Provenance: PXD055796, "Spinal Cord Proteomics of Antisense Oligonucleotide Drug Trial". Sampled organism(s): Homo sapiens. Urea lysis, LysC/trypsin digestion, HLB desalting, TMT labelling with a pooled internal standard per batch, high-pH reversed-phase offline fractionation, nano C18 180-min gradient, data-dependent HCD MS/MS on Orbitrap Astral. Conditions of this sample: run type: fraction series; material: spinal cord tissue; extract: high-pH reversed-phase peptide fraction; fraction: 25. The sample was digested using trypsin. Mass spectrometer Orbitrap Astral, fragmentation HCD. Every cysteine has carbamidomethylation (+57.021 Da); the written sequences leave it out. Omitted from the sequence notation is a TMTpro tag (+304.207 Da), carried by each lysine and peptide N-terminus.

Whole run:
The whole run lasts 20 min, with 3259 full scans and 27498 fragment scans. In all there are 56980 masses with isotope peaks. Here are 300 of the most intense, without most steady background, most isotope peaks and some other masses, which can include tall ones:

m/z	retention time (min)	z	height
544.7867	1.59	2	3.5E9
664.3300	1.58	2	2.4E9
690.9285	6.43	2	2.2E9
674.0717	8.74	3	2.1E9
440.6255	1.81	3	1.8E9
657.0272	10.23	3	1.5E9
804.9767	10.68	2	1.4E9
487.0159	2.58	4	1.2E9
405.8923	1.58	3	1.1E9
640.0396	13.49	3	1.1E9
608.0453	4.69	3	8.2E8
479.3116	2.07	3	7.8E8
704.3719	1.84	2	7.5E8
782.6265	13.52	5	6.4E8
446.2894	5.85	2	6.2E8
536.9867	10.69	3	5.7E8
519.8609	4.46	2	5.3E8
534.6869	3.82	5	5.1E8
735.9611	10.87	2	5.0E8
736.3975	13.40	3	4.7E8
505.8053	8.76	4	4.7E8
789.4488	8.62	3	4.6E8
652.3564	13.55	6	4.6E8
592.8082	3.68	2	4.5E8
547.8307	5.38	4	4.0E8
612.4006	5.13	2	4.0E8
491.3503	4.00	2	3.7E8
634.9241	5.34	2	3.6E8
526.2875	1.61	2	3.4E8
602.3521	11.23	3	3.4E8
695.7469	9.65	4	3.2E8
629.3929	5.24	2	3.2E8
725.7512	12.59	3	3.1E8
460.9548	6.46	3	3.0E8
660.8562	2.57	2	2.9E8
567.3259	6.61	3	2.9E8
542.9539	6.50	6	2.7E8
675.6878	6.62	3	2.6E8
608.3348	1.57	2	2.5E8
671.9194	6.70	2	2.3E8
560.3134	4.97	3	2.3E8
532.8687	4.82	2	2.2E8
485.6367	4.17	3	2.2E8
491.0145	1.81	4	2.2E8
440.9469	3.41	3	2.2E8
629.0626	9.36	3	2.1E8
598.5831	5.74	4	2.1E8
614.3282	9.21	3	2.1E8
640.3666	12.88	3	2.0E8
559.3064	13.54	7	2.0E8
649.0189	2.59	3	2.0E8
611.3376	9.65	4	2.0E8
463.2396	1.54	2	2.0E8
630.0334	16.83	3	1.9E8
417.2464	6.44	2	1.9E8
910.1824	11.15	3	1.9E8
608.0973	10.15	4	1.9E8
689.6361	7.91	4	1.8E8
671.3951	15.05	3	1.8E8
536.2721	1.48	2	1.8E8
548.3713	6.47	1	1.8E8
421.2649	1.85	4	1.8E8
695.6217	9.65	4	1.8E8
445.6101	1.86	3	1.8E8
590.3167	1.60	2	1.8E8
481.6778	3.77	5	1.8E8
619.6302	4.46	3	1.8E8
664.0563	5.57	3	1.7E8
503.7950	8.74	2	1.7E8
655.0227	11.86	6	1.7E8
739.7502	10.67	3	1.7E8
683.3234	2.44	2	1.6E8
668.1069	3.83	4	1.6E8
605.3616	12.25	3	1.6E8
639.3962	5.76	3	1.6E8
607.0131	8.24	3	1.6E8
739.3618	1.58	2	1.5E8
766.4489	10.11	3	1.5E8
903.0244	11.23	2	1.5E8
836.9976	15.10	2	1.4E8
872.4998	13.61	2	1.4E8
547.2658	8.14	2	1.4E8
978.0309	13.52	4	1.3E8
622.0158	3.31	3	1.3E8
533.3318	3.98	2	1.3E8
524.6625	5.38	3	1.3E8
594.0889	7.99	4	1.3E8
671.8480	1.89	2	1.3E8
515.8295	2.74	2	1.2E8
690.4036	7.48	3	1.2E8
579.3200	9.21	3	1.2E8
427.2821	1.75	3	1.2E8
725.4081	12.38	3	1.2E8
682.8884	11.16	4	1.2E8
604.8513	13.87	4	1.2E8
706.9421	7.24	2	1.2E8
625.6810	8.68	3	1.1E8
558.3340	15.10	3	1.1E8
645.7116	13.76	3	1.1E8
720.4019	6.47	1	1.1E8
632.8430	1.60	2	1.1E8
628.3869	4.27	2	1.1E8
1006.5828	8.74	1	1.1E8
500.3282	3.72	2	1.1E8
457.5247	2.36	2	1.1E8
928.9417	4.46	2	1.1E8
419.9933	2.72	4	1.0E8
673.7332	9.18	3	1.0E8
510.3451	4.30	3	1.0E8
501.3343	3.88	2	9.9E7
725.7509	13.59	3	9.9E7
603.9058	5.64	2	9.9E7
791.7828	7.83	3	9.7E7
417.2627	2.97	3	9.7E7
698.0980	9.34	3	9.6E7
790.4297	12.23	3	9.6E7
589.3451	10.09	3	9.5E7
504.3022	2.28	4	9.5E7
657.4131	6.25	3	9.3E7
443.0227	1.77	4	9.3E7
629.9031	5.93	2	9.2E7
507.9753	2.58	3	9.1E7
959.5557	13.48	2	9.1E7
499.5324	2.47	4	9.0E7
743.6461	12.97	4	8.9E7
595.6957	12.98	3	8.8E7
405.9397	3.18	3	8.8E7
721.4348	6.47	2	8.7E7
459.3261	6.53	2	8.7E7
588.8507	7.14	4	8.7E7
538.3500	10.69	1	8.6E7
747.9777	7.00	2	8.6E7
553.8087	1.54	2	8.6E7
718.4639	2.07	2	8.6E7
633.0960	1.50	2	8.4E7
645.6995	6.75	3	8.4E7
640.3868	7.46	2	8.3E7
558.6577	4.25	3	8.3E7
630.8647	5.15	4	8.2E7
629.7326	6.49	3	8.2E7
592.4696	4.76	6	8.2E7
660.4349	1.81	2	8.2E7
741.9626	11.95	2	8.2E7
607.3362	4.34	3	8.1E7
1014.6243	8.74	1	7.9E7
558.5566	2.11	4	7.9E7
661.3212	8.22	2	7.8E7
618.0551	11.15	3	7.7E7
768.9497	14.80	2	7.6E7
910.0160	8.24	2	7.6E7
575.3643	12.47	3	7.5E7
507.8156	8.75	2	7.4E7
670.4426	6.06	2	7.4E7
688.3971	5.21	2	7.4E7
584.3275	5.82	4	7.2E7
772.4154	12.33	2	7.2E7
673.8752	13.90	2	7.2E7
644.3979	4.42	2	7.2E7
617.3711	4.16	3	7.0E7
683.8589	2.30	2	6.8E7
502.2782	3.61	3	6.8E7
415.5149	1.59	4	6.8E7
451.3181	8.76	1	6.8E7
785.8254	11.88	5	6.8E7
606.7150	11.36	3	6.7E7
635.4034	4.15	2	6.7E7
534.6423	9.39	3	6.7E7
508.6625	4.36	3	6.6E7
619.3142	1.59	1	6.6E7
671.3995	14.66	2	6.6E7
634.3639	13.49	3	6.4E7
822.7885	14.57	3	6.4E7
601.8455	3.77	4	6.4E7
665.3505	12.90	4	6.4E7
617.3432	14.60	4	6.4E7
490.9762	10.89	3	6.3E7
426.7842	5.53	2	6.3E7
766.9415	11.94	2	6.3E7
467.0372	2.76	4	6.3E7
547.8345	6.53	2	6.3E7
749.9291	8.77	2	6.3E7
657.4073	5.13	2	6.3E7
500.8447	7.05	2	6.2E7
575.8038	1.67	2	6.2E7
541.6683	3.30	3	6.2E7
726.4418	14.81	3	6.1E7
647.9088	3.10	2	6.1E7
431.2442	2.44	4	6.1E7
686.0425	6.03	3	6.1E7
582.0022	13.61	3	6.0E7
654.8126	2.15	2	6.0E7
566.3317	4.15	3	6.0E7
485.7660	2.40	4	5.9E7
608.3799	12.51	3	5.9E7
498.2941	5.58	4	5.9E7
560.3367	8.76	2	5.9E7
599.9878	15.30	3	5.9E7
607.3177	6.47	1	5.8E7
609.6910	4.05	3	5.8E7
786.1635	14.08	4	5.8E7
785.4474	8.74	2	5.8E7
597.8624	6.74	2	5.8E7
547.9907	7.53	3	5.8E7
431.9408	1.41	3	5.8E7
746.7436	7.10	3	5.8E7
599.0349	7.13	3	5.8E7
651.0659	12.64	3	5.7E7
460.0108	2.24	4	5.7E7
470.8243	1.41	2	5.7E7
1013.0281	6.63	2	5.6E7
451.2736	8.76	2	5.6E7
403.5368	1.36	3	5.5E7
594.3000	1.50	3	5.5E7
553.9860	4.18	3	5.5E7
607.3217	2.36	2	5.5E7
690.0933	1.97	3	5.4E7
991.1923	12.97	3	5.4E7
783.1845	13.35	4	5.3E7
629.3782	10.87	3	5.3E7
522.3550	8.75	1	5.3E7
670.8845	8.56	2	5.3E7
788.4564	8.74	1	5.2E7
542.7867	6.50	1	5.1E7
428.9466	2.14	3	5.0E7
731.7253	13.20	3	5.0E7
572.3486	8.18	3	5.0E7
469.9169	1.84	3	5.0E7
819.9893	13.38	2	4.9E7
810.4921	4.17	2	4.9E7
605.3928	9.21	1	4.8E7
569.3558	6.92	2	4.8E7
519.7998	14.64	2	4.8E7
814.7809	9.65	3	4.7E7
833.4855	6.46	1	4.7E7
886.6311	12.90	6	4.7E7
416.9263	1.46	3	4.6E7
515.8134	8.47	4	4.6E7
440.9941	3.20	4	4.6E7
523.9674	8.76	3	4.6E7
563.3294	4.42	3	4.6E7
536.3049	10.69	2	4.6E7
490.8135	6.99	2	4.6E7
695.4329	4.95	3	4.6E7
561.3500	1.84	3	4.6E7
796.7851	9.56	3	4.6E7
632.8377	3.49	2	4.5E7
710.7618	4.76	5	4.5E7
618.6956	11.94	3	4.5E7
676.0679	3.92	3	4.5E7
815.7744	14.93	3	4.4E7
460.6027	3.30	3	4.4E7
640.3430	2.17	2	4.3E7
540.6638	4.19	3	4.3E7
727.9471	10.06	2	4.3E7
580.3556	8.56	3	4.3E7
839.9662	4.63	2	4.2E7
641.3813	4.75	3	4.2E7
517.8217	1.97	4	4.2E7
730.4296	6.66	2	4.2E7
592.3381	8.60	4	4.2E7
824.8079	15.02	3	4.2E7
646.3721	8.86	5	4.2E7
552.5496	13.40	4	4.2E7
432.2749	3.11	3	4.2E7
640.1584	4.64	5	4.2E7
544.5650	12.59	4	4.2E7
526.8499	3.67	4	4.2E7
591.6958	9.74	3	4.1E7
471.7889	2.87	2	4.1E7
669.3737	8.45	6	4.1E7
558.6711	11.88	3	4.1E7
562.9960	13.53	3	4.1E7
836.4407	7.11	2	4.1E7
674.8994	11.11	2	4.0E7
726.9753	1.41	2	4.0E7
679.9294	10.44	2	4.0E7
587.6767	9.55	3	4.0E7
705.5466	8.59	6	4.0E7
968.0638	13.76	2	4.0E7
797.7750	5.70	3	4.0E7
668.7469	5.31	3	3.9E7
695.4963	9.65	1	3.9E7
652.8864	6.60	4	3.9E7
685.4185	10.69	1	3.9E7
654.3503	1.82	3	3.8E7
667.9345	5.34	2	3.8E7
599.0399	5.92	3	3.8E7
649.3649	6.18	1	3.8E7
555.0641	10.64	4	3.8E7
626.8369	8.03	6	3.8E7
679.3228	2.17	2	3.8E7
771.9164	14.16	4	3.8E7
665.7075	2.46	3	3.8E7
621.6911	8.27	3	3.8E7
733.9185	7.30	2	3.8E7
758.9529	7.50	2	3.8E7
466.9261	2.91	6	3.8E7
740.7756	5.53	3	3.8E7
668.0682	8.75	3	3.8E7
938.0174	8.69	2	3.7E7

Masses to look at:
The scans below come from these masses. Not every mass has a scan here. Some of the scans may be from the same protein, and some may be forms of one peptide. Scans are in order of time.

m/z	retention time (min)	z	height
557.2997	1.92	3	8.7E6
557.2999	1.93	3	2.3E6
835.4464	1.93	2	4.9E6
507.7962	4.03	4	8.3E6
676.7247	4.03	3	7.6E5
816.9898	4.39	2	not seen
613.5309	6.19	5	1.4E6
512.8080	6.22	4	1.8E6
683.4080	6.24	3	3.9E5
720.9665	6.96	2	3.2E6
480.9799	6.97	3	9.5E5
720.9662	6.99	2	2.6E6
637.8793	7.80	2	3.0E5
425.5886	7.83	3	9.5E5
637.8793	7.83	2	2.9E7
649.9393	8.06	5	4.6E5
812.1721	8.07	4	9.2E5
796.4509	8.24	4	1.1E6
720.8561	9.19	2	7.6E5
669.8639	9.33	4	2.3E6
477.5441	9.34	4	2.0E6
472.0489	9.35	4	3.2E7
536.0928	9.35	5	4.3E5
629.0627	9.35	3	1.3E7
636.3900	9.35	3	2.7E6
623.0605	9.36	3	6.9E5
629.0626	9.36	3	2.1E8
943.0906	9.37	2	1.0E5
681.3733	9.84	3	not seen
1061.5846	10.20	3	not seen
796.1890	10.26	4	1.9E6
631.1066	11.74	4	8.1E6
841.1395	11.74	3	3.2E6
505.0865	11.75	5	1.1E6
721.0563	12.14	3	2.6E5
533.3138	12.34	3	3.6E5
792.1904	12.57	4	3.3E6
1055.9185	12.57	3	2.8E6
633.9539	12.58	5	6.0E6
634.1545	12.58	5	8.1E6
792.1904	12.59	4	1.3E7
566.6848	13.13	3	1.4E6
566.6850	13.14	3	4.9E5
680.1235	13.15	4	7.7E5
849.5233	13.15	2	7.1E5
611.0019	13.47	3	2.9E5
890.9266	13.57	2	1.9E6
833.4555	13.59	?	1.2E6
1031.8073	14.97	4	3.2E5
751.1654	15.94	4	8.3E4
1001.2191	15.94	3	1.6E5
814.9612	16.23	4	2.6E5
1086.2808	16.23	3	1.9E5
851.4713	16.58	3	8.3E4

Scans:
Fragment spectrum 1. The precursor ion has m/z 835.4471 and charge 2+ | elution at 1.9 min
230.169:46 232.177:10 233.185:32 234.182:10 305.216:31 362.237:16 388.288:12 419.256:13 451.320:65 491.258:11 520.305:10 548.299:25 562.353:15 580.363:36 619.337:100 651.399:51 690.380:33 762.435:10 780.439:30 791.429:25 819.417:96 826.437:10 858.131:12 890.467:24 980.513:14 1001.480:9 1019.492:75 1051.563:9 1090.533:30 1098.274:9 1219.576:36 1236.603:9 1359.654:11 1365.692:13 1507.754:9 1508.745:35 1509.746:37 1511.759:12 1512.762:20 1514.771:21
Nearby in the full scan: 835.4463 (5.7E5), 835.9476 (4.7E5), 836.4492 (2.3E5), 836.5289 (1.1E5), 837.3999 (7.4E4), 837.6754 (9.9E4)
Top candidate: GGEAAEAEAEK
Estimated probability: 0.99
Identified fragments:
619.337  b4
819.417  b6
1019.492  b8
451.320  y1
651.399  y3
580.363  y2
1219.576  b10
690.380  b5
305.216  tag ion
780.439  y4
1090.533  b9
548.299  b3
890.467  b7
362.237  b1
562.353  y2-H2O
980.513  y6
419.256  b2
762.435  y4-H2O
520.305  a3
826.437  precursor-H2O(2+)
1051.563  y7
1001.480  b8-H2O

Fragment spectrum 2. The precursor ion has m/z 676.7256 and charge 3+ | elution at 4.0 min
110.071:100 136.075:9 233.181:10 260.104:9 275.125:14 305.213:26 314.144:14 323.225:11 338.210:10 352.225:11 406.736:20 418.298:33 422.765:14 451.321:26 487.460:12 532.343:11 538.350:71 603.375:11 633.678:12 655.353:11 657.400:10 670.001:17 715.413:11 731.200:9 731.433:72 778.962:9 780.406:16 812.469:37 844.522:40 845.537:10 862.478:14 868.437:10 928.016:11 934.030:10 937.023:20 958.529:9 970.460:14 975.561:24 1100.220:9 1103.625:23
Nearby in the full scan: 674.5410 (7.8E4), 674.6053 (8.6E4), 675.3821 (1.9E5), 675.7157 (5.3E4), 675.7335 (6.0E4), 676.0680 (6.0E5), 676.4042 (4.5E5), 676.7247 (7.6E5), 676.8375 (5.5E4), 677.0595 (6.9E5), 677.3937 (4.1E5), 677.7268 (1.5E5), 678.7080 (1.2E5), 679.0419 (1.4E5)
Top candidate: INAQIMQLHHSK
Estimated probability: 0.99
Identified fragments:
110.071  immonium H
731.433  b4
538.350  y2
844.522  b5
812.469  y4
418.298  b1
451.321  y1
305.213  tag ion
975.561  b6
1103.625  b7
406.736  y4(2+)
275.125  internal HH
314.144  internal NAQ
532.343  b2
603.375  b3
338.210  y3(2+)
657.400  y3-H2O
260.104  internal MQ
958.529  b6-NH3

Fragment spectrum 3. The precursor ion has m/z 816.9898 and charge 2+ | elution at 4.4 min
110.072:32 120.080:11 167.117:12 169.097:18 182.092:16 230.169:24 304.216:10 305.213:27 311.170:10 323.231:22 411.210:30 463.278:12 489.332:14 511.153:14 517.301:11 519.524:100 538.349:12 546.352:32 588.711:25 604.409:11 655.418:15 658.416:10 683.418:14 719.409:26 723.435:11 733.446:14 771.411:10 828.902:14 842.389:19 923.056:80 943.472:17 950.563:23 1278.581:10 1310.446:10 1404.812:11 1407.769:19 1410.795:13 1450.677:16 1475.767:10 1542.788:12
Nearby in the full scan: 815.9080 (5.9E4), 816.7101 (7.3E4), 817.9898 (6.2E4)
Top candidate: ALGHPAMLSK
Estimated probability: 0.90
Identified fragments:
546.352  b3
110.072  immonium H
305.213  tag ion
950.563  y6
655.418  a4
489.332  b2
683.418  b4
538.349  y2

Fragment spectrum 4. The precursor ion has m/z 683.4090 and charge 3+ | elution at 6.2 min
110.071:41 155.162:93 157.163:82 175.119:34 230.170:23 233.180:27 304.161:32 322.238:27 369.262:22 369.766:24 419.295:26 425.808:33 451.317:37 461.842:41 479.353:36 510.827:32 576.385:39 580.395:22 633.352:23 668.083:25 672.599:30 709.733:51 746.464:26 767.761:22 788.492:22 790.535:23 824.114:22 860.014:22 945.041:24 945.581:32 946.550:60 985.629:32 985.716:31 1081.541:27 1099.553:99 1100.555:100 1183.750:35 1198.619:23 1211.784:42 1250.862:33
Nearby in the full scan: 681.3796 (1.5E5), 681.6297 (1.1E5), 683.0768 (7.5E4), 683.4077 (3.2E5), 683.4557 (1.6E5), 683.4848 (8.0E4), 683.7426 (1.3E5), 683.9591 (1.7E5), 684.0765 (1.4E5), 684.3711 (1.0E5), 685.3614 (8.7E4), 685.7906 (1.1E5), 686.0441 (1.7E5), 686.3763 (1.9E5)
Top candidate: KLVPFATELHER
Estimated probability: 0.90
Identified fragments:
1100.555  y9 13C
1099.553  y9
110.071  immonium H
175.119  y1
425.808  b2(2+)
304.161  y2
1081.541  y9-H2O
1198.619  y10
369.262  b1(2+)

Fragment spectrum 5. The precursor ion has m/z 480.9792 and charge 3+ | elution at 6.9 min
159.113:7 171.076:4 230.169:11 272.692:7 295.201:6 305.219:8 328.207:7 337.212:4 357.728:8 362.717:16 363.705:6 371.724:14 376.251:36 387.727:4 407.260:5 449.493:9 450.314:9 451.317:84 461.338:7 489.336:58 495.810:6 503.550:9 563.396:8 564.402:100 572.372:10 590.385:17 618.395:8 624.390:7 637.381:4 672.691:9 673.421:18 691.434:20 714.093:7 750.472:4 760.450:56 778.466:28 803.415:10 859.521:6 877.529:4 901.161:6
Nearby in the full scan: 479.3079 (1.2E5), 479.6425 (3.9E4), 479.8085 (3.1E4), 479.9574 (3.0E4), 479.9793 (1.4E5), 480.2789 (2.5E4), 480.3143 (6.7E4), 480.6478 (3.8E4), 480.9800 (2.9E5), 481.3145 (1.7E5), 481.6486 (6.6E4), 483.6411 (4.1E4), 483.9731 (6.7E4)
Top candidate: ALTTSVLK
Estimated probability: 0.99
Identified fragments:
564.402  y2
451.317  y1
489.336  b2
760.450  b5-H2O
376.251  b1
778.466  b5
691.434  b4
673.421  b4-H2O
590.385  b3
572.372  b3-H2O
461.338  a2
859.521  b6-H2O
750.472  a5
877.529  b6

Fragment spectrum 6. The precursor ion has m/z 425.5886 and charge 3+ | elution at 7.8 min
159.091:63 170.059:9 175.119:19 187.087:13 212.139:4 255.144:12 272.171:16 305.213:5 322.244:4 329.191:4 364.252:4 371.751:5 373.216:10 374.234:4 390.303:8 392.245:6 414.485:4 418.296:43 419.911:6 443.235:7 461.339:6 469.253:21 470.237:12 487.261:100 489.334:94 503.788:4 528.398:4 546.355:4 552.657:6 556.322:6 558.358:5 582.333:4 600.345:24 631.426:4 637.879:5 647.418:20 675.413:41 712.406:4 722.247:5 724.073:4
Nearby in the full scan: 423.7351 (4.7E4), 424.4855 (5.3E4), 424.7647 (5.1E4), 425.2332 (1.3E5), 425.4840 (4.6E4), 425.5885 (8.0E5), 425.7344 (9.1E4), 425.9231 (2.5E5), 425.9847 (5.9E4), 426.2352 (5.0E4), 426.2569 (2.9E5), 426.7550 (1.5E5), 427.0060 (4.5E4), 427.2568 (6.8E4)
Top candidate: LAWINTPR
Estimated probability: 0.99
Identified fragments:
487.261  y4
489.334  b2
159.091  immonium W
418.296  b1
675.413  b3
600.345  y5
469.253  y4-H2O
647.418  a3
175.119  y1
272.171  y2
255.144  y2-NH3
470.237  y4-NH3
373.216  y3
390.303  a1
461.339  a2
419.911  precursor-NH3(3+)
305.213  tag ion
637.879  precursor(2+)
582.333  y5-H2O

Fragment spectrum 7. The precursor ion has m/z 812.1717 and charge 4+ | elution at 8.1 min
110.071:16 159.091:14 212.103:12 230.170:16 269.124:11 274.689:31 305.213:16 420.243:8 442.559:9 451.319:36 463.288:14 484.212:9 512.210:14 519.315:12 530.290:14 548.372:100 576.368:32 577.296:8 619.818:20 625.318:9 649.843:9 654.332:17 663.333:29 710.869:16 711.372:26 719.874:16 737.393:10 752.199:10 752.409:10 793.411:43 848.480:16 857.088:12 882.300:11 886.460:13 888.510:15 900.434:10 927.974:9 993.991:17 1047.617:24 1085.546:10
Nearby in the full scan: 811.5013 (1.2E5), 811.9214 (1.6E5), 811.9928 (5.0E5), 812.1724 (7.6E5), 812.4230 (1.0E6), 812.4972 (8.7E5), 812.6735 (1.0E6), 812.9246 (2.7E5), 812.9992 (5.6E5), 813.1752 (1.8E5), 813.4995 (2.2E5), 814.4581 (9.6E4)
Top candidate: FNGGGHINHSIFWTNLSPNGGGEPK
Estimated probability: 0.99
Identified fragments:
548.372  y2
793.411  b12(2+)
451.319  y1
274.689  y2(2+)
663.333  b10(2+)
711.372  b11-NH3(2+)
619.818  b9(2+)
993.991  b15(2+)
654.332  b10-H2O(2+)
710.869  b11-H2O(2+)
848.480  y6
719.874  b11(2+)
110.071  immonium H
305.213  tag ion
530.290  y8(2+)
512.210  internal PNGGGE
159.091  immonium W
886.460  b13(2+)
857.088  b22(3+)
212.103  internal PN
269.124  internal PNG
1085.546  b17-NH3(2+)
737.393  b5
927.974  b14-H2O(2+)
442.559  b10(3+)

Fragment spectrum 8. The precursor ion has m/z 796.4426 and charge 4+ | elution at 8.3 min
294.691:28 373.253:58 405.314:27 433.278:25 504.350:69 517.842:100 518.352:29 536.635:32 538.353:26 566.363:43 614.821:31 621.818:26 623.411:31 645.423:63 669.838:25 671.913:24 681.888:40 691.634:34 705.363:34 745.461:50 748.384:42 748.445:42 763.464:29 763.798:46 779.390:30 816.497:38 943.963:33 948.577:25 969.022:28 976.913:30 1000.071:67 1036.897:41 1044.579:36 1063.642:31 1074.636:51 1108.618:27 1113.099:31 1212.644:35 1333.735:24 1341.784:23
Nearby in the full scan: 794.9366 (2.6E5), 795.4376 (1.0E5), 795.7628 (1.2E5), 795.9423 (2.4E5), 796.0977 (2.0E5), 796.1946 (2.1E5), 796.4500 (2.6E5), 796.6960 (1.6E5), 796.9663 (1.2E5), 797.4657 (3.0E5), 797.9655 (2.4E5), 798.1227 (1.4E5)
Top candidate: not identified

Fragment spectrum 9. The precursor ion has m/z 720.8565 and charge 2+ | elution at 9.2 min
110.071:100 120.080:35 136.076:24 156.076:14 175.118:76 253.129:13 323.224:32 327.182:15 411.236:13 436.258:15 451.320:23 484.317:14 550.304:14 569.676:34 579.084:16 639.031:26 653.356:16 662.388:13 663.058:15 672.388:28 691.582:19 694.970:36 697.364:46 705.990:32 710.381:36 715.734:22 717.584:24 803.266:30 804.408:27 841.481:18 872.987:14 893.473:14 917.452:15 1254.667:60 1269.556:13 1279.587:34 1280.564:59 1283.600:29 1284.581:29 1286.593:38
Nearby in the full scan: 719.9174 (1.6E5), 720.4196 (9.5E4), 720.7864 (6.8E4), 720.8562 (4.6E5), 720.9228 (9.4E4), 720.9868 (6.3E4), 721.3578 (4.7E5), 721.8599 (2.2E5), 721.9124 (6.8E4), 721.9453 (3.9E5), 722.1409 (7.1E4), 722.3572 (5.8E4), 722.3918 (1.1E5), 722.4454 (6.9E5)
Top candidate: MNFMYFQR
Estimated probability: 0.90
Identified fragments:
175.118  y1
697.364  b3
120.080  immonium F
136.076  immonium Y
436.258  b1
550.304  b2

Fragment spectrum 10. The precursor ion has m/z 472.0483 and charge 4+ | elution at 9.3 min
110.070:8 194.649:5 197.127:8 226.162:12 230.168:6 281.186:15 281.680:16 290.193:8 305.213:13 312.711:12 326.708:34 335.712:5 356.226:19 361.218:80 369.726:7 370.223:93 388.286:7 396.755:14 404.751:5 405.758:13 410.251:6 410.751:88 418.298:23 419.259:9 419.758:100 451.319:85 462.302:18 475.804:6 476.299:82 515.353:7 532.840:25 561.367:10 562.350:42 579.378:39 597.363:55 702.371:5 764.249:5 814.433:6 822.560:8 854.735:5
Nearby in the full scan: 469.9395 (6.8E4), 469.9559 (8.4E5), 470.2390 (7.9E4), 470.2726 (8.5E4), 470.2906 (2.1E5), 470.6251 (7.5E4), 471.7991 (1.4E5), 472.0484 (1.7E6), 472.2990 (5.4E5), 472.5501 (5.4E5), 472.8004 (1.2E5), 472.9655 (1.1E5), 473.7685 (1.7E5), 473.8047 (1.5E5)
Top candidate: LPHSVLLEIQK
Estimated probability: 0.99
Identified fragments:
419.758  b5(2+)
370.223  b4(2+)
410.751  b5-H2O(2+)
451.319  y1
476.299  b6(2+)
361.218  b4-H2O(2+)
597.363  b8(2+)
562.350  y2-NH3
579.378  y2
326.708  b3(2+)
532.840  b7(2+)
418.298  b1
281.680  y2-NH3(2+)
305.213  tag ion
226.162  y1(2+)
561.367  y2-H2O
110.070  immonium H
290.193  y2(2+)
515.353  b2

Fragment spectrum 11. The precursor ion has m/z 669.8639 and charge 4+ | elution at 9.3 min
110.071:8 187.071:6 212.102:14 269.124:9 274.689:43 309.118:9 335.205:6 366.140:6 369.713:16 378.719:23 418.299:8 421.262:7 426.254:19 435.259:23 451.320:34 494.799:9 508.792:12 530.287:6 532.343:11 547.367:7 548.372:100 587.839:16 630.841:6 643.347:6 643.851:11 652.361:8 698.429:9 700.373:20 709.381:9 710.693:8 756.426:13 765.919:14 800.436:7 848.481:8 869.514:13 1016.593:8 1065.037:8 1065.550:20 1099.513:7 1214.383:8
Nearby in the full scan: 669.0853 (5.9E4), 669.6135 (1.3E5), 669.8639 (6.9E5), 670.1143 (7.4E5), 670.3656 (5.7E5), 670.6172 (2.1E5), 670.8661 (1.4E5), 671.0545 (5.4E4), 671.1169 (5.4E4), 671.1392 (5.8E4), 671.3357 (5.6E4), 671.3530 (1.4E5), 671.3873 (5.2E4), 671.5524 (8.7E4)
Compared with scan 7, this peptide measures about 569.23 Da lighter. Shared peaks include that scan's y1, y2, y2(2+), y6 and y8(2+). Shifted by that mass, divided by the ion's charge: that scan's b9(2+) to 335.205 (b3(2+) here), b10(2+) to 378.719 (b4(2+) here), b11(2+) to 435.259 (b5(2+) here), b12(2+) to 508.792 (b6(2+) here), b15(2+) to 709.381 (b9(2+) here).
Top candidate: INHSIFWTNLSPNGGGEPK
Estimated probability: 0.99
Identified fragments:
548.372  y2
274.689  y2(2+)
451.320  y1
435.259  b5(2+)
378.719  b4(2+)
700.373  b9-H2O(2+)
426.254  b5-H2O(2+)
369.713  b4-H2O(2+)
212.102  internal PN
765.919  b10(2+)
869.514  b5
756.426  b4
508.792  b6(2+)
532.343  b2
643.851  b8-NH3(2+)
709.381  b9(2+)
269.124  internal PNG
1016.593  b6
110.071  immonium H
1065.037  b17(2+)
848.481  y6
652.361  b8(2+)
418.299  b1
800.436  b11-H2O(2+)
643.347  b8-H2O(2+)
530.287  y8(2+)
187.071  internal GE
335.205  b3(2+)

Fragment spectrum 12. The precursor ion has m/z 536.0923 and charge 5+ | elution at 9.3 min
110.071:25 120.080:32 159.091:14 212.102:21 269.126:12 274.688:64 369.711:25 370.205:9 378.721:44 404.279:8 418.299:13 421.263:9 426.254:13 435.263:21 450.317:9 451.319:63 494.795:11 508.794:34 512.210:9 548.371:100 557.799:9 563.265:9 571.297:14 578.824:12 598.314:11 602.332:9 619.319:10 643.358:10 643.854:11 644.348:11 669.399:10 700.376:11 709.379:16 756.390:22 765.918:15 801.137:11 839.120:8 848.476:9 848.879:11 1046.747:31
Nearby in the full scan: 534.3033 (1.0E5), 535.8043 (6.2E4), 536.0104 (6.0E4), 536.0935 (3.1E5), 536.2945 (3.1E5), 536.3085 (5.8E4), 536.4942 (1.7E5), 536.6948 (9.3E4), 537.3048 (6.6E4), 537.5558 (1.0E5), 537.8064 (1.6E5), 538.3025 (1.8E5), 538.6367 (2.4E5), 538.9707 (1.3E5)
Same neutral mass as scan 11, at another charge and at about the same time. The peaks in common include scan 11's b5(2+), b6(2+), b9(2+), b10(2+), y1, y2, y2(2+) and y6.
Top candidate: INHSIFWTNLSPNGGGEPK
Estimated probability: 0.99
Identified fragments:
548.371  y2
274.688  y2(2+)
451.319  y1
378.721  b4(2+)
508.794  b6(2+)
120.080  immonium F
110.071  immonium H
369.711  b4-H2O(2+)
435.263  b5(2+)
212.102  internal PN
709.379  b9(2+)
765.918  b10(2+)
159.091  immonium W
426.254  b5-H2O(2+)
418.299  b1
269.126  internal PNG
643.854  b8-NH3(2+)
700.376  b9-H2O(2+)
669.399  b3
643.358  b8-H2O(2+)
512.210  internal PNGGGE
370.205  b4-NH3(2+)
848.476  y6

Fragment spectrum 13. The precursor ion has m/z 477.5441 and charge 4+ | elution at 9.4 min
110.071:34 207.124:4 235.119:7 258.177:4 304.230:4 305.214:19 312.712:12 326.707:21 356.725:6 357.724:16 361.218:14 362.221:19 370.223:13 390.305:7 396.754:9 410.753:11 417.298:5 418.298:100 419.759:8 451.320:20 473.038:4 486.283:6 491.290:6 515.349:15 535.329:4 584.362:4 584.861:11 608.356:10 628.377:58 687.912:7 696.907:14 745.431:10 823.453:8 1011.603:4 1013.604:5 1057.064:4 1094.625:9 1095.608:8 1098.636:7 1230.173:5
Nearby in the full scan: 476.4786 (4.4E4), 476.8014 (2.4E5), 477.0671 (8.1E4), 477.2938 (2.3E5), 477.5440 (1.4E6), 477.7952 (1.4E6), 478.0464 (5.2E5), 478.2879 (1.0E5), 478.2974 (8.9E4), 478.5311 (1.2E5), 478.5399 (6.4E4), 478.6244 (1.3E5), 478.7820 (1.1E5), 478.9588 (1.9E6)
Against scan 10, the neutral mass is about 21.98 Da heavier. Recurring here: that scan's b1, b2, b3(2+), b4(2+), b5(2+) and y1. Shifted by that mass, divided by the ion's charge: that scan's b8(2+) to 608.356.
Top candidate: LPHSVLLEIQK and a sodium ion in place of a proton (+21.982 Da), position not fixed by the fragments
Estimated probability: 0.90
Identified fragments:
418.298  b1
628.377  y8(2+)
110.071  immonium H
326.707  b3(2+)
451.320  y1
305.214  tag ion
515.349  b2
696.907  y9(2+)
361.218  b4-H2O(2+)
370.223  b4(2+)
410.753  b5-H2O(2+)
584.861  y7(2+)
608.356  b8(2+)
745.431  y10(2+)
419.759  b5(2+)
687.912  y9-H2O(2+)
235.119  internal PH
390.305  a1
473.038  precursor-H2O(4+)
535.329  y6(2+)
207.124  internal PH-CO

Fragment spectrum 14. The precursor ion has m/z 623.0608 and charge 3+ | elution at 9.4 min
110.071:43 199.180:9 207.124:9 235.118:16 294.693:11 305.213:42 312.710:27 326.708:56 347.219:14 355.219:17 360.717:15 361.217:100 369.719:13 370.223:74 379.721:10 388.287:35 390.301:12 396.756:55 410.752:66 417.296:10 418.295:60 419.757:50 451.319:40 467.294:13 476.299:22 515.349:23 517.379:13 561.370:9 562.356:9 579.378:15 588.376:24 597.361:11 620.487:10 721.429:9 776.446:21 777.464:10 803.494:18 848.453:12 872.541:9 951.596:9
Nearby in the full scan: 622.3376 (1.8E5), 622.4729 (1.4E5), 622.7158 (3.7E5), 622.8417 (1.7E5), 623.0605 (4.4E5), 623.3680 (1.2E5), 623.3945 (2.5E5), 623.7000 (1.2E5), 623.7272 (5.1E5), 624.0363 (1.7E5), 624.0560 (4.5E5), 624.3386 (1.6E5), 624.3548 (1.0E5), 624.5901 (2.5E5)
Against scan 10, this peptide measures about 18.00 Da lighter. Recurring here: scan 10's b1, b2, b3(2+), b4(2+), b5(2+), b6(2+), y1 and y2.
Top candidate: LPHSVLLE(-h2o)IQK
Estimated probability: 0.75
Identified fragments:
361.217  b4-H2O(2+)
370.223  b4(2+)
410.752  b5-H2O(2+)
418.295  b1
326.708  b3(2+)
419.757  b5(2+)
110.071  immonium H
305.213  tag ion
451.319  y1
515.349  b2
476.299  b6(2+)
803.494  y4
235.118  internal PH
579.378  y2
467.294  b6-H2O(2+)
390.301  a1
561.370  y2-H2O
951.596  b6
207.124  internal PH-CO
562.356  y2-NH3
721.429  b4-H2O

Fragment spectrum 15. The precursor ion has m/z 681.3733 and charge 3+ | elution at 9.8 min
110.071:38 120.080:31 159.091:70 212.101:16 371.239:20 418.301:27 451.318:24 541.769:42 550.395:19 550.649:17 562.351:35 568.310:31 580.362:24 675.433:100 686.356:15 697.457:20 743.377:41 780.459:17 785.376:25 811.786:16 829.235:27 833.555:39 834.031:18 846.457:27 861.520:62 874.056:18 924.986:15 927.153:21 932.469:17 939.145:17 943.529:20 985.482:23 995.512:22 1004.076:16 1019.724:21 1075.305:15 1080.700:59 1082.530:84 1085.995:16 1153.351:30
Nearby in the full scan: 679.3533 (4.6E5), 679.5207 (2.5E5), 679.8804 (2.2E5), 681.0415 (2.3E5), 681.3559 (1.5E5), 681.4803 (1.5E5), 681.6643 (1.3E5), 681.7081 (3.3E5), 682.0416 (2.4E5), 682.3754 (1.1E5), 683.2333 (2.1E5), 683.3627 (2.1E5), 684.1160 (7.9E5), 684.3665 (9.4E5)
Top candidate: LGSLWVPGGQGGSGNPVR
Estimated probability: 0.99
Identified fragments:
675.433  b4
1082.530  y12
159.091  immonium W
861.520  b5
541.769  y12(2+)
743.377  y8
562.351  b3
418.301  b1
985.482  y11
371.239  y3
212.101  internal NP
686.356  y7

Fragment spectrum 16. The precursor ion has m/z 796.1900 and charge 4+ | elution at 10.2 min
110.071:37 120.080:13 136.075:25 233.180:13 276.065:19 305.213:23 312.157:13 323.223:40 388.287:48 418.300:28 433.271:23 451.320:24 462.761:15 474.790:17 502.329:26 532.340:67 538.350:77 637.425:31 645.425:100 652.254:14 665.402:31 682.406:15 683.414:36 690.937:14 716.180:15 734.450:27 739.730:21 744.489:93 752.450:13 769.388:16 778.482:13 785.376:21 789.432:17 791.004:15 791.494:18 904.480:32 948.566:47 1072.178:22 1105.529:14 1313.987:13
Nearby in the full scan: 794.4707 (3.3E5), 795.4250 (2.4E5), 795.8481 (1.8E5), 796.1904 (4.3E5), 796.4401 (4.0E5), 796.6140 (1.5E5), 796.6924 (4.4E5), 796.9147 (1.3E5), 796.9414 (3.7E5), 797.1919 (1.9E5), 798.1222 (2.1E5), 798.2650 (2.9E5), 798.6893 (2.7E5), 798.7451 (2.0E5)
Top candidate: GAVLVCDM(ox)SSNFLSKPVDVSK
Estimated probability: 0.99
Identified fragments:
645.425  b4
744.489  b5
538.350  y2
532.340  b3
948.566  y6
637.425  y3
734.450  y8(2+)
451.320  y1
305.213  tag ion
433.271  b2
276.065  internal CD
474.790  y6(2+)
791.004  y9(2+)
690.937  y7(2+)
312.157  internal PVD
120.080  immonium F
752.450  y4

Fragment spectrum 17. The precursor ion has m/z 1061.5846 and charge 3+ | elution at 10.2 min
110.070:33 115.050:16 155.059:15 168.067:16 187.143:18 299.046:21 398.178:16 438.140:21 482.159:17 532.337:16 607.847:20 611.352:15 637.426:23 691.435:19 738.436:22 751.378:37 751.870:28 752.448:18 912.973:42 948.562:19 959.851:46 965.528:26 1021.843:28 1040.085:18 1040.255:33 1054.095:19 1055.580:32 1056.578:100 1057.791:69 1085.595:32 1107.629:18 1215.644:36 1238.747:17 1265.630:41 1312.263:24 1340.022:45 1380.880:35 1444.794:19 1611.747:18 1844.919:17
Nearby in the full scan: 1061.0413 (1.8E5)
Top candidate: GAVLVCDM(ox)SSNFLSKPVDVSK with an M+1 precursor
Estimated probability: 0.35
Identified fragments:
1215.644  b17(2+)
1380.880  y7
1055.580  precursor-NH3(3+)
637.426  y3
948.562  y6
752.448  y4
532.337  b3

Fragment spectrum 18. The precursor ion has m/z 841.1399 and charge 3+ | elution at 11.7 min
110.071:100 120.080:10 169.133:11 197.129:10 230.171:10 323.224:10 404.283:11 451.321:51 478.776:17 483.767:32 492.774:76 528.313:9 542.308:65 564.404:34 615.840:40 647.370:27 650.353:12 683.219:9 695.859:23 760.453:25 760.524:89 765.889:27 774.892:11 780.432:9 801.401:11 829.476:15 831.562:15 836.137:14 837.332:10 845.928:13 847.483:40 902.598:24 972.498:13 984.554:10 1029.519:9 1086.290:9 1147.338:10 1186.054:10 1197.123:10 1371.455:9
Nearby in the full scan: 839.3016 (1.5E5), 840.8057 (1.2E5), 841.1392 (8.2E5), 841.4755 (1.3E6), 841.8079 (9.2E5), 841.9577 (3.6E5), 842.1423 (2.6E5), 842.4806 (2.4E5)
Top candidate: VGADLSHVFCASAAAPVIK
Estimated probability: 0.99
Identified fragments:
110.071  immonium H
760.524  y4
492.774  b7(2+)
542.308  b8(2+)
451.321  y1
847.483  b6
615.840  b9(2+)
564.404  y2
483.767  b7-H2O(2+)
765.889  b12-H2O(2+)
647.370  b4
760.453  b5
902.598  y6
695.859  b10(2+)
829.476  b6-H2O
831.562  y5
845.928  b14(2+)
801.401  b13-H2O(2+)
404.283  b1
774.892  b12(2+)
169.133  internal PV-CO
197.129  internal PV
120.080  immonium F

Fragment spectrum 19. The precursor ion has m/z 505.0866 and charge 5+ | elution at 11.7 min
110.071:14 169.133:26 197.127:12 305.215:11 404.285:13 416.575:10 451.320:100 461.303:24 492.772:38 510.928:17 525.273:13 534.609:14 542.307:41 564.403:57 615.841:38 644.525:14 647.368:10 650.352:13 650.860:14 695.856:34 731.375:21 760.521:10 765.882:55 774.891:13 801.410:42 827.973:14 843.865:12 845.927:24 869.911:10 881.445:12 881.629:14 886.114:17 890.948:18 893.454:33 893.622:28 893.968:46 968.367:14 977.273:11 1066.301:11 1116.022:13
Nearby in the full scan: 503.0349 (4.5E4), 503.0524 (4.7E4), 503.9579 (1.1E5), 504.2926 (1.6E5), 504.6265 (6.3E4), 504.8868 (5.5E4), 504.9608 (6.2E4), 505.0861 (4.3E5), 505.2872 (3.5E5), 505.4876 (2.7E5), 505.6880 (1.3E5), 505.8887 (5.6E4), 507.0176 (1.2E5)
Same neutral mass as scan 18, in a different charge state and at about the same time. Shared peaks include that scan's b8(2+), b9(2+), b10(2+), b12(2+), b14(2+), y1, y2 and y4.
Top candidate: VGADLSHVFCASAAAPVIK
Estimated probability: 0.99
Identified fragments:
451.320  y1
564.403  y2
765.882  b12-H2O(2+)
801.410  b13-H2O(2+)
542.307  b8(2+)
492.772  b7(2+)
615.841  b9(2+)
695.856  b10(2+)
169.133  internal PV-CO
461.303  b2
845.927  b14(2+)
731.375  b11(2+)
110.071  immonium H
404.285  b1
774.891  b12(2+)
881.445  b15(2+)
197.127  internal PV
305.215  tag ion
760.521  y4
647.368  b4

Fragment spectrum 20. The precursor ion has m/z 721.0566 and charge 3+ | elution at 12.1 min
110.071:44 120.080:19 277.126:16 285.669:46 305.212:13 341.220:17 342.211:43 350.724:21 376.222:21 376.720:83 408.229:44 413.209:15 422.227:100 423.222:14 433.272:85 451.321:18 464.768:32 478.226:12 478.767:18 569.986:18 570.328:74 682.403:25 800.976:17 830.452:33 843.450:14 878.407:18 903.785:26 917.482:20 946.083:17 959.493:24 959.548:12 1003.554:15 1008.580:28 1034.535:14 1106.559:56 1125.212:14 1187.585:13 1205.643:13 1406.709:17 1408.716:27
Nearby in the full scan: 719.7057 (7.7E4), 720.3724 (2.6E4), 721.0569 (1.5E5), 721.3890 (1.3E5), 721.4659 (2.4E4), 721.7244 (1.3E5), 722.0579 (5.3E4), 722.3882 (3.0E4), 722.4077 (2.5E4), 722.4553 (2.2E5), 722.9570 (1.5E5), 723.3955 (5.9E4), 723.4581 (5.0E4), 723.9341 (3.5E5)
Top candidate: QHLCLVFEPLSMNLR
Estimated probability: 0.99
Identified fragments:
422.227  b4(2+)
433.272  b1
570.328  b2
1106.559  y9
285.669  b2(2+)
110.071  immonium H
342.211  b3(2+)
830.452  y7
959.493  y8
120.080  immonium F
478.767  b5(2+)
843.450  b4
1205.643  y10
305.212  tag ion

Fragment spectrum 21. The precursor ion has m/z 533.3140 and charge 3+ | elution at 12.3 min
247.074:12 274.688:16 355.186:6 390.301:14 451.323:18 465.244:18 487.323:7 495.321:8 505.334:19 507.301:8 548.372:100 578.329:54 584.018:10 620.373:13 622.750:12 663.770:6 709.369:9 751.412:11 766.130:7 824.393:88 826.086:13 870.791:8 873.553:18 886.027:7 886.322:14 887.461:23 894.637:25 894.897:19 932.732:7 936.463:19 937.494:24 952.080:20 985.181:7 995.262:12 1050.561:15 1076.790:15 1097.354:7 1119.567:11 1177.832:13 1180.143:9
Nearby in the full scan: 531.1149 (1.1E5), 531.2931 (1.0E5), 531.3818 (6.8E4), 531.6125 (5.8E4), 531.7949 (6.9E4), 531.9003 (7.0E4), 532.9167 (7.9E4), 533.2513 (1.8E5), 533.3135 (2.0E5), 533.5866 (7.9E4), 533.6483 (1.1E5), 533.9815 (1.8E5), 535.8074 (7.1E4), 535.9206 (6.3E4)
Top candidate: CIMDLLPK
Estimated probability: 0.99
Identified fragments:
548.372  y2
824.393  b4
578.329  b2
465.244  b1
451.323  y1
274.688  y2(2+)
1050.561  b6
247.074  internal MD
709.369  b3

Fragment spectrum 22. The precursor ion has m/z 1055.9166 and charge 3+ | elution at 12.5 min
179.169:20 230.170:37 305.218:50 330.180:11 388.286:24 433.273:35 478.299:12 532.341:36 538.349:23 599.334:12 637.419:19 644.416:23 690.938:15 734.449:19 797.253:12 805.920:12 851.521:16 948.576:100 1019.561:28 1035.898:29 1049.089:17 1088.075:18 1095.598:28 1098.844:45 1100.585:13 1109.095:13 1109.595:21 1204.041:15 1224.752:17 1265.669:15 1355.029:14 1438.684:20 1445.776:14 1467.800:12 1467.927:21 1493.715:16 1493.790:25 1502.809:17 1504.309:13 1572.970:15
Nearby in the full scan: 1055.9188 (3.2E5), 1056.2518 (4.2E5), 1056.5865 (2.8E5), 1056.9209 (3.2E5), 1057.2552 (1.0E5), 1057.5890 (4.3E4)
Relative to scan 16, this peptide measures about 16.00 Da lighter. Shared peaks include scan 16's b2, b3, y2, y3, y6, y7(2+) and y8(2+).
Top candidate: GAVLVCDMSSNFLSKPVDVSK
Estimated probability: 0.99
Identified fragments:
948.576  y6
532.341  b3
433.273  b2
1019.561  b7
538.349  y2
1109.595  b15(2+)
1467.927  y8
1438.684  b11
734.449  y8(2+)
637.419  y3
851.521  y5
690.938  y7(2+)
1100.585  b15-H2O(2+)

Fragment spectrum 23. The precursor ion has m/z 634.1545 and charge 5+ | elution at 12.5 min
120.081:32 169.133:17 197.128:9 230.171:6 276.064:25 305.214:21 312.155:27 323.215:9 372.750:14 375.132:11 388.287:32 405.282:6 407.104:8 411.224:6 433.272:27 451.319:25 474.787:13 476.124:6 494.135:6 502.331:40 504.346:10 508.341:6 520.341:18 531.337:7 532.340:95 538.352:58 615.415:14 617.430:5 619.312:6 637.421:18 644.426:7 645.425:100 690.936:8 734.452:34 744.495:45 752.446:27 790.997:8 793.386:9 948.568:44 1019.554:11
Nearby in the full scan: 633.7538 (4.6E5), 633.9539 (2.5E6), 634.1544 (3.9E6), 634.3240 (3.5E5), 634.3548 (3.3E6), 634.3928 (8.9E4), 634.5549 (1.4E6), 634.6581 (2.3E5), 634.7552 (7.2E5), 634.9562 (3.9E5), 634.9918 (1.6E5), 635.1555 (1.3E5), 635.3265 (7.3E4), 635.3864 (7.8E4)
Top candidate: GAVLVCDMSSNFLSKPVDVSK with an M+1 precursor
Estimated probability: 0.99
Identified fragments:
645.425  b4
532.340  b3
538.352  y2
744.495  b5
948.568  y6
734.452  y8(2+)
120.081  immonium F
312.155  internal PVD
433.272  b2
752.446  y4
276.064  internal CD
451.319  y1
305.214  tag ion
637.421  y3
520.341  y2-H2O
169.133  internal PV-CO
474.787  y6(2+)
1019.554  b7
375.132  internal VCD
504.346  a3
197.128  internal PV
790.997  y9(2+)
407.104  internal CDM
690.936  y7(2+)
405.282  a2
494.135  internal CDMS
411.224  internal PVDV
617.430  a4

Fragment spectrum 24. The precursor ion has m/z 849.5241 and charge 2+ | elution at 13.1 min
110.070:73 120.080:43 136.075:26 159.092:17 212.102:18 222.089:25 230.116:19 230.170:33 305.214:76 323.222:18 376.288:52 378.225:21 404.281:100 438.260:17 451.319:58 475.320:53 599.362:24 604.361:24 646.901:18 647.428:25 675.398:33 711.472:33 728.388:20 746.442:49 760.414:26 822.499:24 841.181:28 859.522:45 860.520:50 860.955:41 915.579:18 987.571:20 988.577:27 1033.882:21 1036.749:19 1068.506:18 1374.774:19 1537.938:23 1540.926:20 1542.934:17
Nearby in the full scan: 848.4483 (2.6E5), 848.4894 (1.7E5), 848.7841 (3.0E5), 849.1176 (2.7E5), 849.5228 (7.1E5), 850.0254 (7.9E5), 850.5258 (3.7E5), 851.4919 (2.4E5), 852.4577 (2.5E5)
Top candidate: VAEAALQIFK
Estimated probability: 0.99
Identified fragments:
404.281  b1
305.214  tag ion
451.319  y1
475.320  b2
376.288  a1
746.442  b5
859.522  b6
120.080  immonium F
675.398  b4
711.472  y3
822.499  y4-NH3
604.361  b3
987.571  b7

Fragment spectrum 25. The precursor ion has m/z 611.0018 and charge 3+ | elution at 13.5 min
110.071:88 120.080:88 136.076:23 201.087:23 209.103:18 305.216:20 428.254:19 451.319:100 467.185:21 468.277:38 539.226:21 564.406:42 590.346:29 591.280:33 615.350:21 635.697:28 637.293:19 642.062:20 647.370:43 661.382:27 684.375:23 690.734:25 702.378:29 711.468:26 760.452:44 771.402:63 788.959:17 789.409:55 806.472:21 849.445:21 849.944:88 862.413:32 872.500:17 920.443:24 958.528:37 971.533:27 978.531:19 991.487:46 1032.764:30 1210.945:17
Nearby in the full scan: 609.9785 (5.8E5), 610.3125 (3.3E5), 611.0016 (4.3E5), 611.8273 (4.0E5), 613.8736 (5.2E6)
Top candidate: YFSSMAEFLK
Estimated probability: 0.99
Identified fragments:
451.319  y1
120.080  immonium F
771.402  b4-H2O
789.409  b4
991.487  b6
564.406  y2
468.277  b1
702.378  b3
711.468  y3
920.443  b5
684.375  b3-H2O
136.076  immonium Y
201.087  internal AE
615.350  b2
305.216  tag ion

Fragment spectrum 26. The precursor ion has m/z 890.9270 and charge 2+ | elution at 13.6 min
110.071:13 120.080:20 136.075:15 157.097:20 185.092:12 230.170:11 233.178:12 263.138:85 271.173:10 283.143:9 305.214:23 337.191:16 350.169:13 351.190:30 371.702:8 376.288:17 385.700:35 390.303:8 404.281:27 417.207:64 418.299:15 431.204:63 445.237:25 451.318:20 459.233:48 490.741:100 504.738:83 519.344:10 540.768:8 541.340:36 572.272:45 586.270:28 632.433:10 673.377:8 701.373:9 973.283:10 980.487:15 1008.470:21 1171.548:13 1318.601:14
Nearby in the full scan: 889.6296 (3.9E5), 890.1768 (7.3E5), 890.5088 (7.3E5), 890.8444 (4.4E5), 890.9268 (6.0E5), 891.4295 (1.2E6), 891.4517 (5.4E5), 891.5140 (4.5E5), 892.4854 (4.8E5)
Top candidate: VHCCFYFISPF
Estimated probability: 0.99
Identified fragments:
263.138  y2
504.738  b5(2+)
541.340  b2
586.270  b6(2+)
404.281  b1
305.214  tag ion
1008.470  b5
157.097  internal SP-CO
120.080  immonium F
376.288  a1
136.075  immonium Y
1318.601  b7
350.169  y3
110.071  immonium H
185.092  internal SP
701.373  b3
673.377  a3

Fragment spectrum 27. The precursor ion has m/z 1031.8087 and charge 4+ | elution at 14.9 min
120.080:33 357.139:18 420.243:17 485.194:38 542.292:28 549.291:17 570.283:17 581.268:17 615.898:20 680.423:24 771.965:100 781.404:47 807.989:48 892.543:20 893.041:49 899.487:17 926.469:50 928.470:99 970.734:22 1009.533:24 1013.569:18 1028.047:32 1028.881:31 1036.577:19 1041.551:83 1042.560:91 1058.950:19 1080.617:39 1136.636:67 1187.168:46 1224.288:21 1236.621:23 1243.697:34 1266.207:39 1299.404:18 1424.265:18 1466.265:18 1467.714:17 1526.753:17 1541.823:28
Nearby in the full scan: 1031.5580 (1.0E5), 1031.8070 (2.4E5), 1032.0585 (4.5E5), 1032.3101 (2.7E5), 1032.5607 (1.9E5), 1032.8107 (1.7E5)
Top candidate: DVFDFIPGSDQLNVISCQGLAPSQGRPGLSLVK with an M+1 precursor
Estimated probability: 0.90
Identified fragments:
771.965  y12(2+)
928.470  b5
1042.560  b6 13C
1041.551  b6
1136.636  y19(2+)
893.041  y15(2+) 13C
781.404  b4
485.194  internal PGSDQ
120.080  immonium F
1541.823  y27(2+)
892.543  y15(2+)
615.898  y9(2+)
1036.577  y17(2+)
357.139  internal PGSD
420.243  b1

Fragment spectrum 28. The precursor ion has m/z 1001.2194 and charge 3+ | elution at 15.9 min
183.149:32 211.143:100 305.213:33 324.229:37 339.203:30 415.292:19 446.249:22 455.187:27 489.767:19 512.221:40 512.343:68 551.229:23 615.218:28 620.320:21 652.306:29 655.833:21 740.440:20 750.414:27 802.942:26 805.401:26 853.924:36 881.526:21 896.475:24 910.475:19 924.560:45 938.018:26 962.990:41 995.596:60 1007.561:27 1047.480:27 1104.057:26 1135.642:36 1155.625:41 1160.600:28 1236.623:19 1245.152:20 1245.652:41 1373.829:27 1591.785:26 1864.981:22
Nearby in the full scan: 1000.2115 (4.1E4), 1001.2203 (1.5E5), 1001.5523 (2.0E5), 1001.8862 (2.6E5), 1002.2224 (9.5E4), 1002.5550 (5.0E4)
Top candidate: GHLQIAACPNQDPLQGTTGLIPLLGI
Estimated probability: 0.90
Identified fragments:
512.343  y5
995.596  b7
924.560  b6
1155.625  b8
1245.652  b21(2+)
324.229  internal LIP
853.924  b13(2+)
305.213  tag ion
339.203  internal PLQ
455.187  internal PNQD
1591.785  b12-H2O
1104.057  b18(2+)
805.401  b12(2+)
740.440  b4
415.292  y4
910.475  b14(2+)

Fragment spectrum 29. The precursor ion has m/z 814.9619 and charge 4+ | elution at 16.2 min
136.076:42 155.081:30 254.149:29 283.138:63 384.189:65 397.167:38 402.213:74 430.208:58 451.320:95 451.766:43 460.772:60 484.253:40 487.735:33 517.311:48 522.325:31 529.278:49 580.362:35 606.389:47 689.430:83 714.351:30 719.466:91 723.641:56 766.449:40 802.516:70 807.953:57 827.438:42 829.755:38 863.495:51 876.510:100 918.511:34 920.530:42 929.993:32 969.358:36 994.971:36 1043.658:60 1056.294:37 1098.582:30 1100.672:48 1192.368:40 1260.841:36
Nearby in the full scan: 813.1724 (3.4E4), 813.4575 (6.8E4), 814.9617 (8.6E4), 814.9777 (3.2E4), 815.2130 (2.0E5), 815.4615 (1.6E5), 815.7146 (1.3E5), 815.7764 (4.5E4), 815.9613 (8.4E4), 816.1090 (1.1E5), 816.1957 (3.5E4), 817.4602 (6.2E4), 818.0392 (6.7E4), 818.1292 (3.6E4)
Top candidate: STLINSLFLTDLYPERVIPGAAEK with an M+1 precursor
Estimated probability: 0.80
Competing matches: STLIN(deam)SLFLTDLYPERVIPGAAEK (confidence 0.05)
The 1 Da shift has two readings: isotope or deamidation.
Identified fragments (best match):
876.510  y6
451.320  y1
719.466  b4
606.389  b3
920.530  b6
136.076  immonium Y
580.362  y2

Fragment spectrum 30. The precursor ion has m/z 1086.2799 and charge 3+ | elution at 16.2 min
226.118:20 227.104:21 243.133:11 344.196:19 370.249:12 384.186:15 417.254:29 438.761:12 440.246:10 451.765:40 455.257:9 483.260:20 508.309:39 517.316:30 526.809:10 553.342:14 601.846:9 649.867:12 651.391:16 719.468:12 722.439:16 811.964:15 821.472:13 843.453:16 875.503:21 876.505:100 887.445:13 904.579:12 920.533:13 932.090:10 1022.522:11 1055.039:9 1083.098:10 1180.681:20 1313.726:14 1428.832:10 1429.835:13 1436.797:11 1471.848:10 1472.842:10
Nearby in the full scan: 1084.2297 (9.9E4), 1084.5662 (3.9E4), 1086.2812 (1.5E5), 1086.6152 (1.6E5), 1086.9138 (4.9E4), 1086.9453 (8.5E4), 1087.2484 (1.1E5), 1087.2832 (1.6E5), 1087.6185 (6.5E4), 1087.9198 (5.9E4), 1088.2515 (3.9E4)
Top candidate: STLINSLFLTDLYPERVIPGAAEK with an M+1 precursor
Estimated probability: 0.70
Identified fragments:
876.505  y6
226.118  internal PGA
1180.681  b8
651.391  y3
722.439  y4
920.533  b6
719.468  b4
438.761  y6(2+)

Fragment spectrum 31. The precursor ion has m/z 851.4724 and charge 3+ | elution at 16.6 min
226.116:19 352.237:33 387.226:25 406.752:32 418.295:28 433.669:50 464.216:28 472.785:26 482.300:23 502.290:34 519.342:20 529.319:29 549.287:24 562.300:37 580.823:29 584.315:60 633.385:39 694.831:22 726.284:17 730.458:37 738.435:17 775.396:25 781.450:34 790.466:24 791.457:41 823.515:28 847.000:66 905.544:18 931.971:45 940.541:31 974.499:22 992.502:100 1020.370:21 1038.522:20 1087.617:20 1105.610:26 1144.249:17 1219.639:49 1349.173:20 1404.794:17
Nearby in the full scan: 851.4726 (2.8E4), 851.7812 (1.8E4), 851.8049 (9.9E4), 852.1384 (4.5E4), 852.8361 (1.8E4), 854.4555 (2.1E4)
Top candidate: LTNRLTESLNIFETIVNNR with an M+1 precursor
Estimated probability: 0.35
Competing matches: LTN(deam)RLTESLNIFETIVNNR (confidence 0.20)
The 1 Da shift has two readings: isotope or deamidation.
Identified fragments (best match):
992.502  y8
1219.639  y10
633.385  b3
418.295  b1
974.499  y8-H2O
519.342  b2

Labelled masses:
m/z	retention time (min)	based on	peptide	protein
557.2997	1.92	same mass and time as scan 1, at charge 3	GGEAAEAEAEK	MT3
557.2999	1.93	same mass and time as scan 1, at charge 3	GGEAAEAEAEK	MT3
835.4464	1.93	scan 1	GGEAAEAEAEK	MT3
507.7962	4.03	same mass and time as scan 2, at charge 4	INAQIMQLHHSK	SOD2
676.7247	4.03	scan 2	INAQIMQLHHSK	SOD2
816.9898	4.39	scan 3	ALGHPAMLSK	USP9X
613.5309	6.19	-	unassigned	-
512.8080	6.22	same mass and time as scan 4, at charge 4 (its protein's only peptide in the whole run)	KLVPFATELHER	APOA4 (rests on one peptide)
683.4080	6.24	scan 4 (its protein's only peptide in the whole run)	KLVPFATELHER	APOA4 (rests on one peptide)
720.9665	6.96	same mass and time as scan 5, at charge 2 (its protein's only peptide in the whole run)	ALTTSVLK	CD81 (rests on one peptide)
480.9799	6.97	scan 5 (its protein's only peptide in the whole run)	ALTTSVLK	CD81 (rests on one peptide)
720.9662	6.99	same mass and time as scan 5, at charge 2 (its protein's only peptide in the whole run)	ALTTSVLK	CD81 (rests on one peptide)
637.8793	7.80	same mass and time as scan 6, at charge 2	LAWINTPR	PRDX2 (or a close relative)
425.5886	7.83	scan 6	LAWINTPR	PRDX2 (or a close relative)
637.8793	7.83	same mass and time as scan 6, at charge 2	LAWINTPR	PRDX2 (or a close relative)
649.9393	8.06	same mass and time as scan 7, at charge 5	FNGGGHINHSIFWTNLSPNGGGEPK	SOD2
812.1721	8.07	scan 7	FNGGGHINHSIFWTNLSPNGGGEPK	SOD2
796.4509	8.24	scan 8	unassigned	-
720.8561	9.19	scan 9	MNFMYFQR	CYFIP1
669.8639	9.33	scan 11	INHSIFWTNLSPNGGGEPK	SOD2
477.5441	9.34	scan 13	LPHSVLLEIQK + a sodium ion in place of a proton (+21.982 Da) (site open)	PSAT1
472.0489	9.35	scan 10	LPHSVLLEIQK	PSAT1
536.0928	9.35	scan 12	INHSIFWTNLSPNGGGEPK	SOD2
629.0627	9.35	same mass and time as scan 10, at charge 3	LPHSVLLEIQK	PSAT1
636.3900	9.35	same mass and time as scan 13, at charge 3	LPHSVLLEIQK with a sodium ion in place of a proton (+21.982 Da) (unlocalised)	PSAT1
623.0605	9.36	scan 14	LPHSVLLE(-h2o)IQK (uncertain)	PSAT1, if the peptide is right
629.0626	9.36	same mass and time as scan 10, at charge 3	LPHSVLLEIQK	PSAT1
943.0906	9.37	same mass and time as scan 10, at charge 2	LPHSVLLEIQK	PSAT1
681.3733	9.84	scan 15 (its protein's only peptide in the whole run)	LGSLWVPGGQGGSGNPVR	TAP1 (rests on one peptide)
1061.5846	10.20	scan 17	GAVLVCDM(ox)SSNFLSKPVDVSK with an M+1 precursor (only a guess)	PSAT1, if the peptide is right
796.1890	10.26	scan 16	GAVLVCDM(ox)SSNFLSKPVDVSK	PSAT1
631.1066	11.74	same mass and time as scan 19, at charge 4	VGADLSHVFCASAAAPVIK	NAXD
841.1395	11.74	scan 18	VGADLSHVFCASAAAPVIK	NAXD
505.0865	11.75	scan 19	VGADLSHVFCASAAAPVIK	NAXD
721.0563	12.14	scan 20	QHLCLVFEPLSMNLR	PRP4K
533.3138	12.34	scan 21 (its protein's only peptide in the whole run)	CIMDLLPK	PPM1K (rests on one peptide)
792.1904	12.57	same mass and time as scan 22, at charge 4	GAVLVCDMSSNFLSKPVDVSK	PSAT1
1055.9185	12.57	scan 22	GAVLVCDMSSNFLSKPVDVSK	PSAT1
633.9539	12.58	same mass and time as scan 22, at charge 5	GAVLVCDMSSNFLSKPVDVSK	PSAT1
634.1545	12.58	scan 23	GAVLVCDMSSNFLSKPVDVSK with an M+1 precursor	PSAT1
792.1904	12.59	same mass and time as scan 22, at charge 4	GAVLVCDMSSNFLSKPVDVSK	PSAT1
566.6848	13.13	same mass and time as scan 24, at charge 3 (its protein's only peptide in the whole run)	VAEAALQIFK	PDS5B (rests on one peptide)
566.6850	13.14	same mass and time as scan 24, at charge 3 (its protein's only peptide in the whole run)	VAEAALQIFK	PDS5B (rests on one peptide)
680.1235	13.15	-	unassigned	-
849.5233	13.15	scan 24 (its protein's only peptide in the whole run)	VAEAALQIFK	PDS5B (rests on one peptide)
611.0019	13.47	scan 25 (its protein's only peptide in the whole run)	YFSSMAEFLK	PRPF31 (rests on one peptide)
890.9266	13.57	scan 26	VHCCFYFISPF	SEPTIN2
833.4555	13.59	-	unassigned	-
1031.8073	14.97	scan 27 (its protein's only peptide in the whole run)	DVFDFIPGSDQLNVISCQGLAPSQGRPGLSLVK with an M+1 precursor	COL6A1 (rests on one peptide)
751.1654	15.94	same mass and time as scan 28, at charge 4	GHLQIAACPNQDPLQGTTGLIPLLGI	SOD2
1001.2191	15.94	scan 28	GHLQIAACPNQDPLQGTTGLIPLLGI	SOD2
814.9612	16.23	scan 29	STLINSLFLTDLYPERVIPGAAEK with an M+1 precursor (uncertain)	SEPTIN2
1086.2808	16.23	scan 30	STLINSLFLTDLYPERVIPGAAEK with an M+1 precursor (uncertain)	SEPTIN2, if the peptide is right
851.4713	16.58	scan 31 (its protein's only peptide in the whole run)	LTNRLTESLNIFETIVNNR with an M+1 precursor (only a guess)	GNA13, if the peptide is right (rests on one peptide)

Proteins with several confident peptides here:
- Scans 2, 7, 11, 12 and 28: 4 peptides of Superoxide dismutase [Mn], mitochondrial (SOD2, P04179). These scans cover residues 42-53, 90-114 and 157-182 of its 222 residues.
- Scans 10, 13, 16, 22 and 23: 2 peptides of Phosphoserine aminotransferase (PSAT1, Q9Y617). These scans cover residues 17-27 and 170-190 of its 370 residues. Scans 14 and 17 may belong here too.
- Scans 26 and 29: 2 peptides of Septin-2 (SEPTIN2, Q15019). These scans cover residues 51-74 and 146-156 of its 361 residues. Scan 30 may belong here too.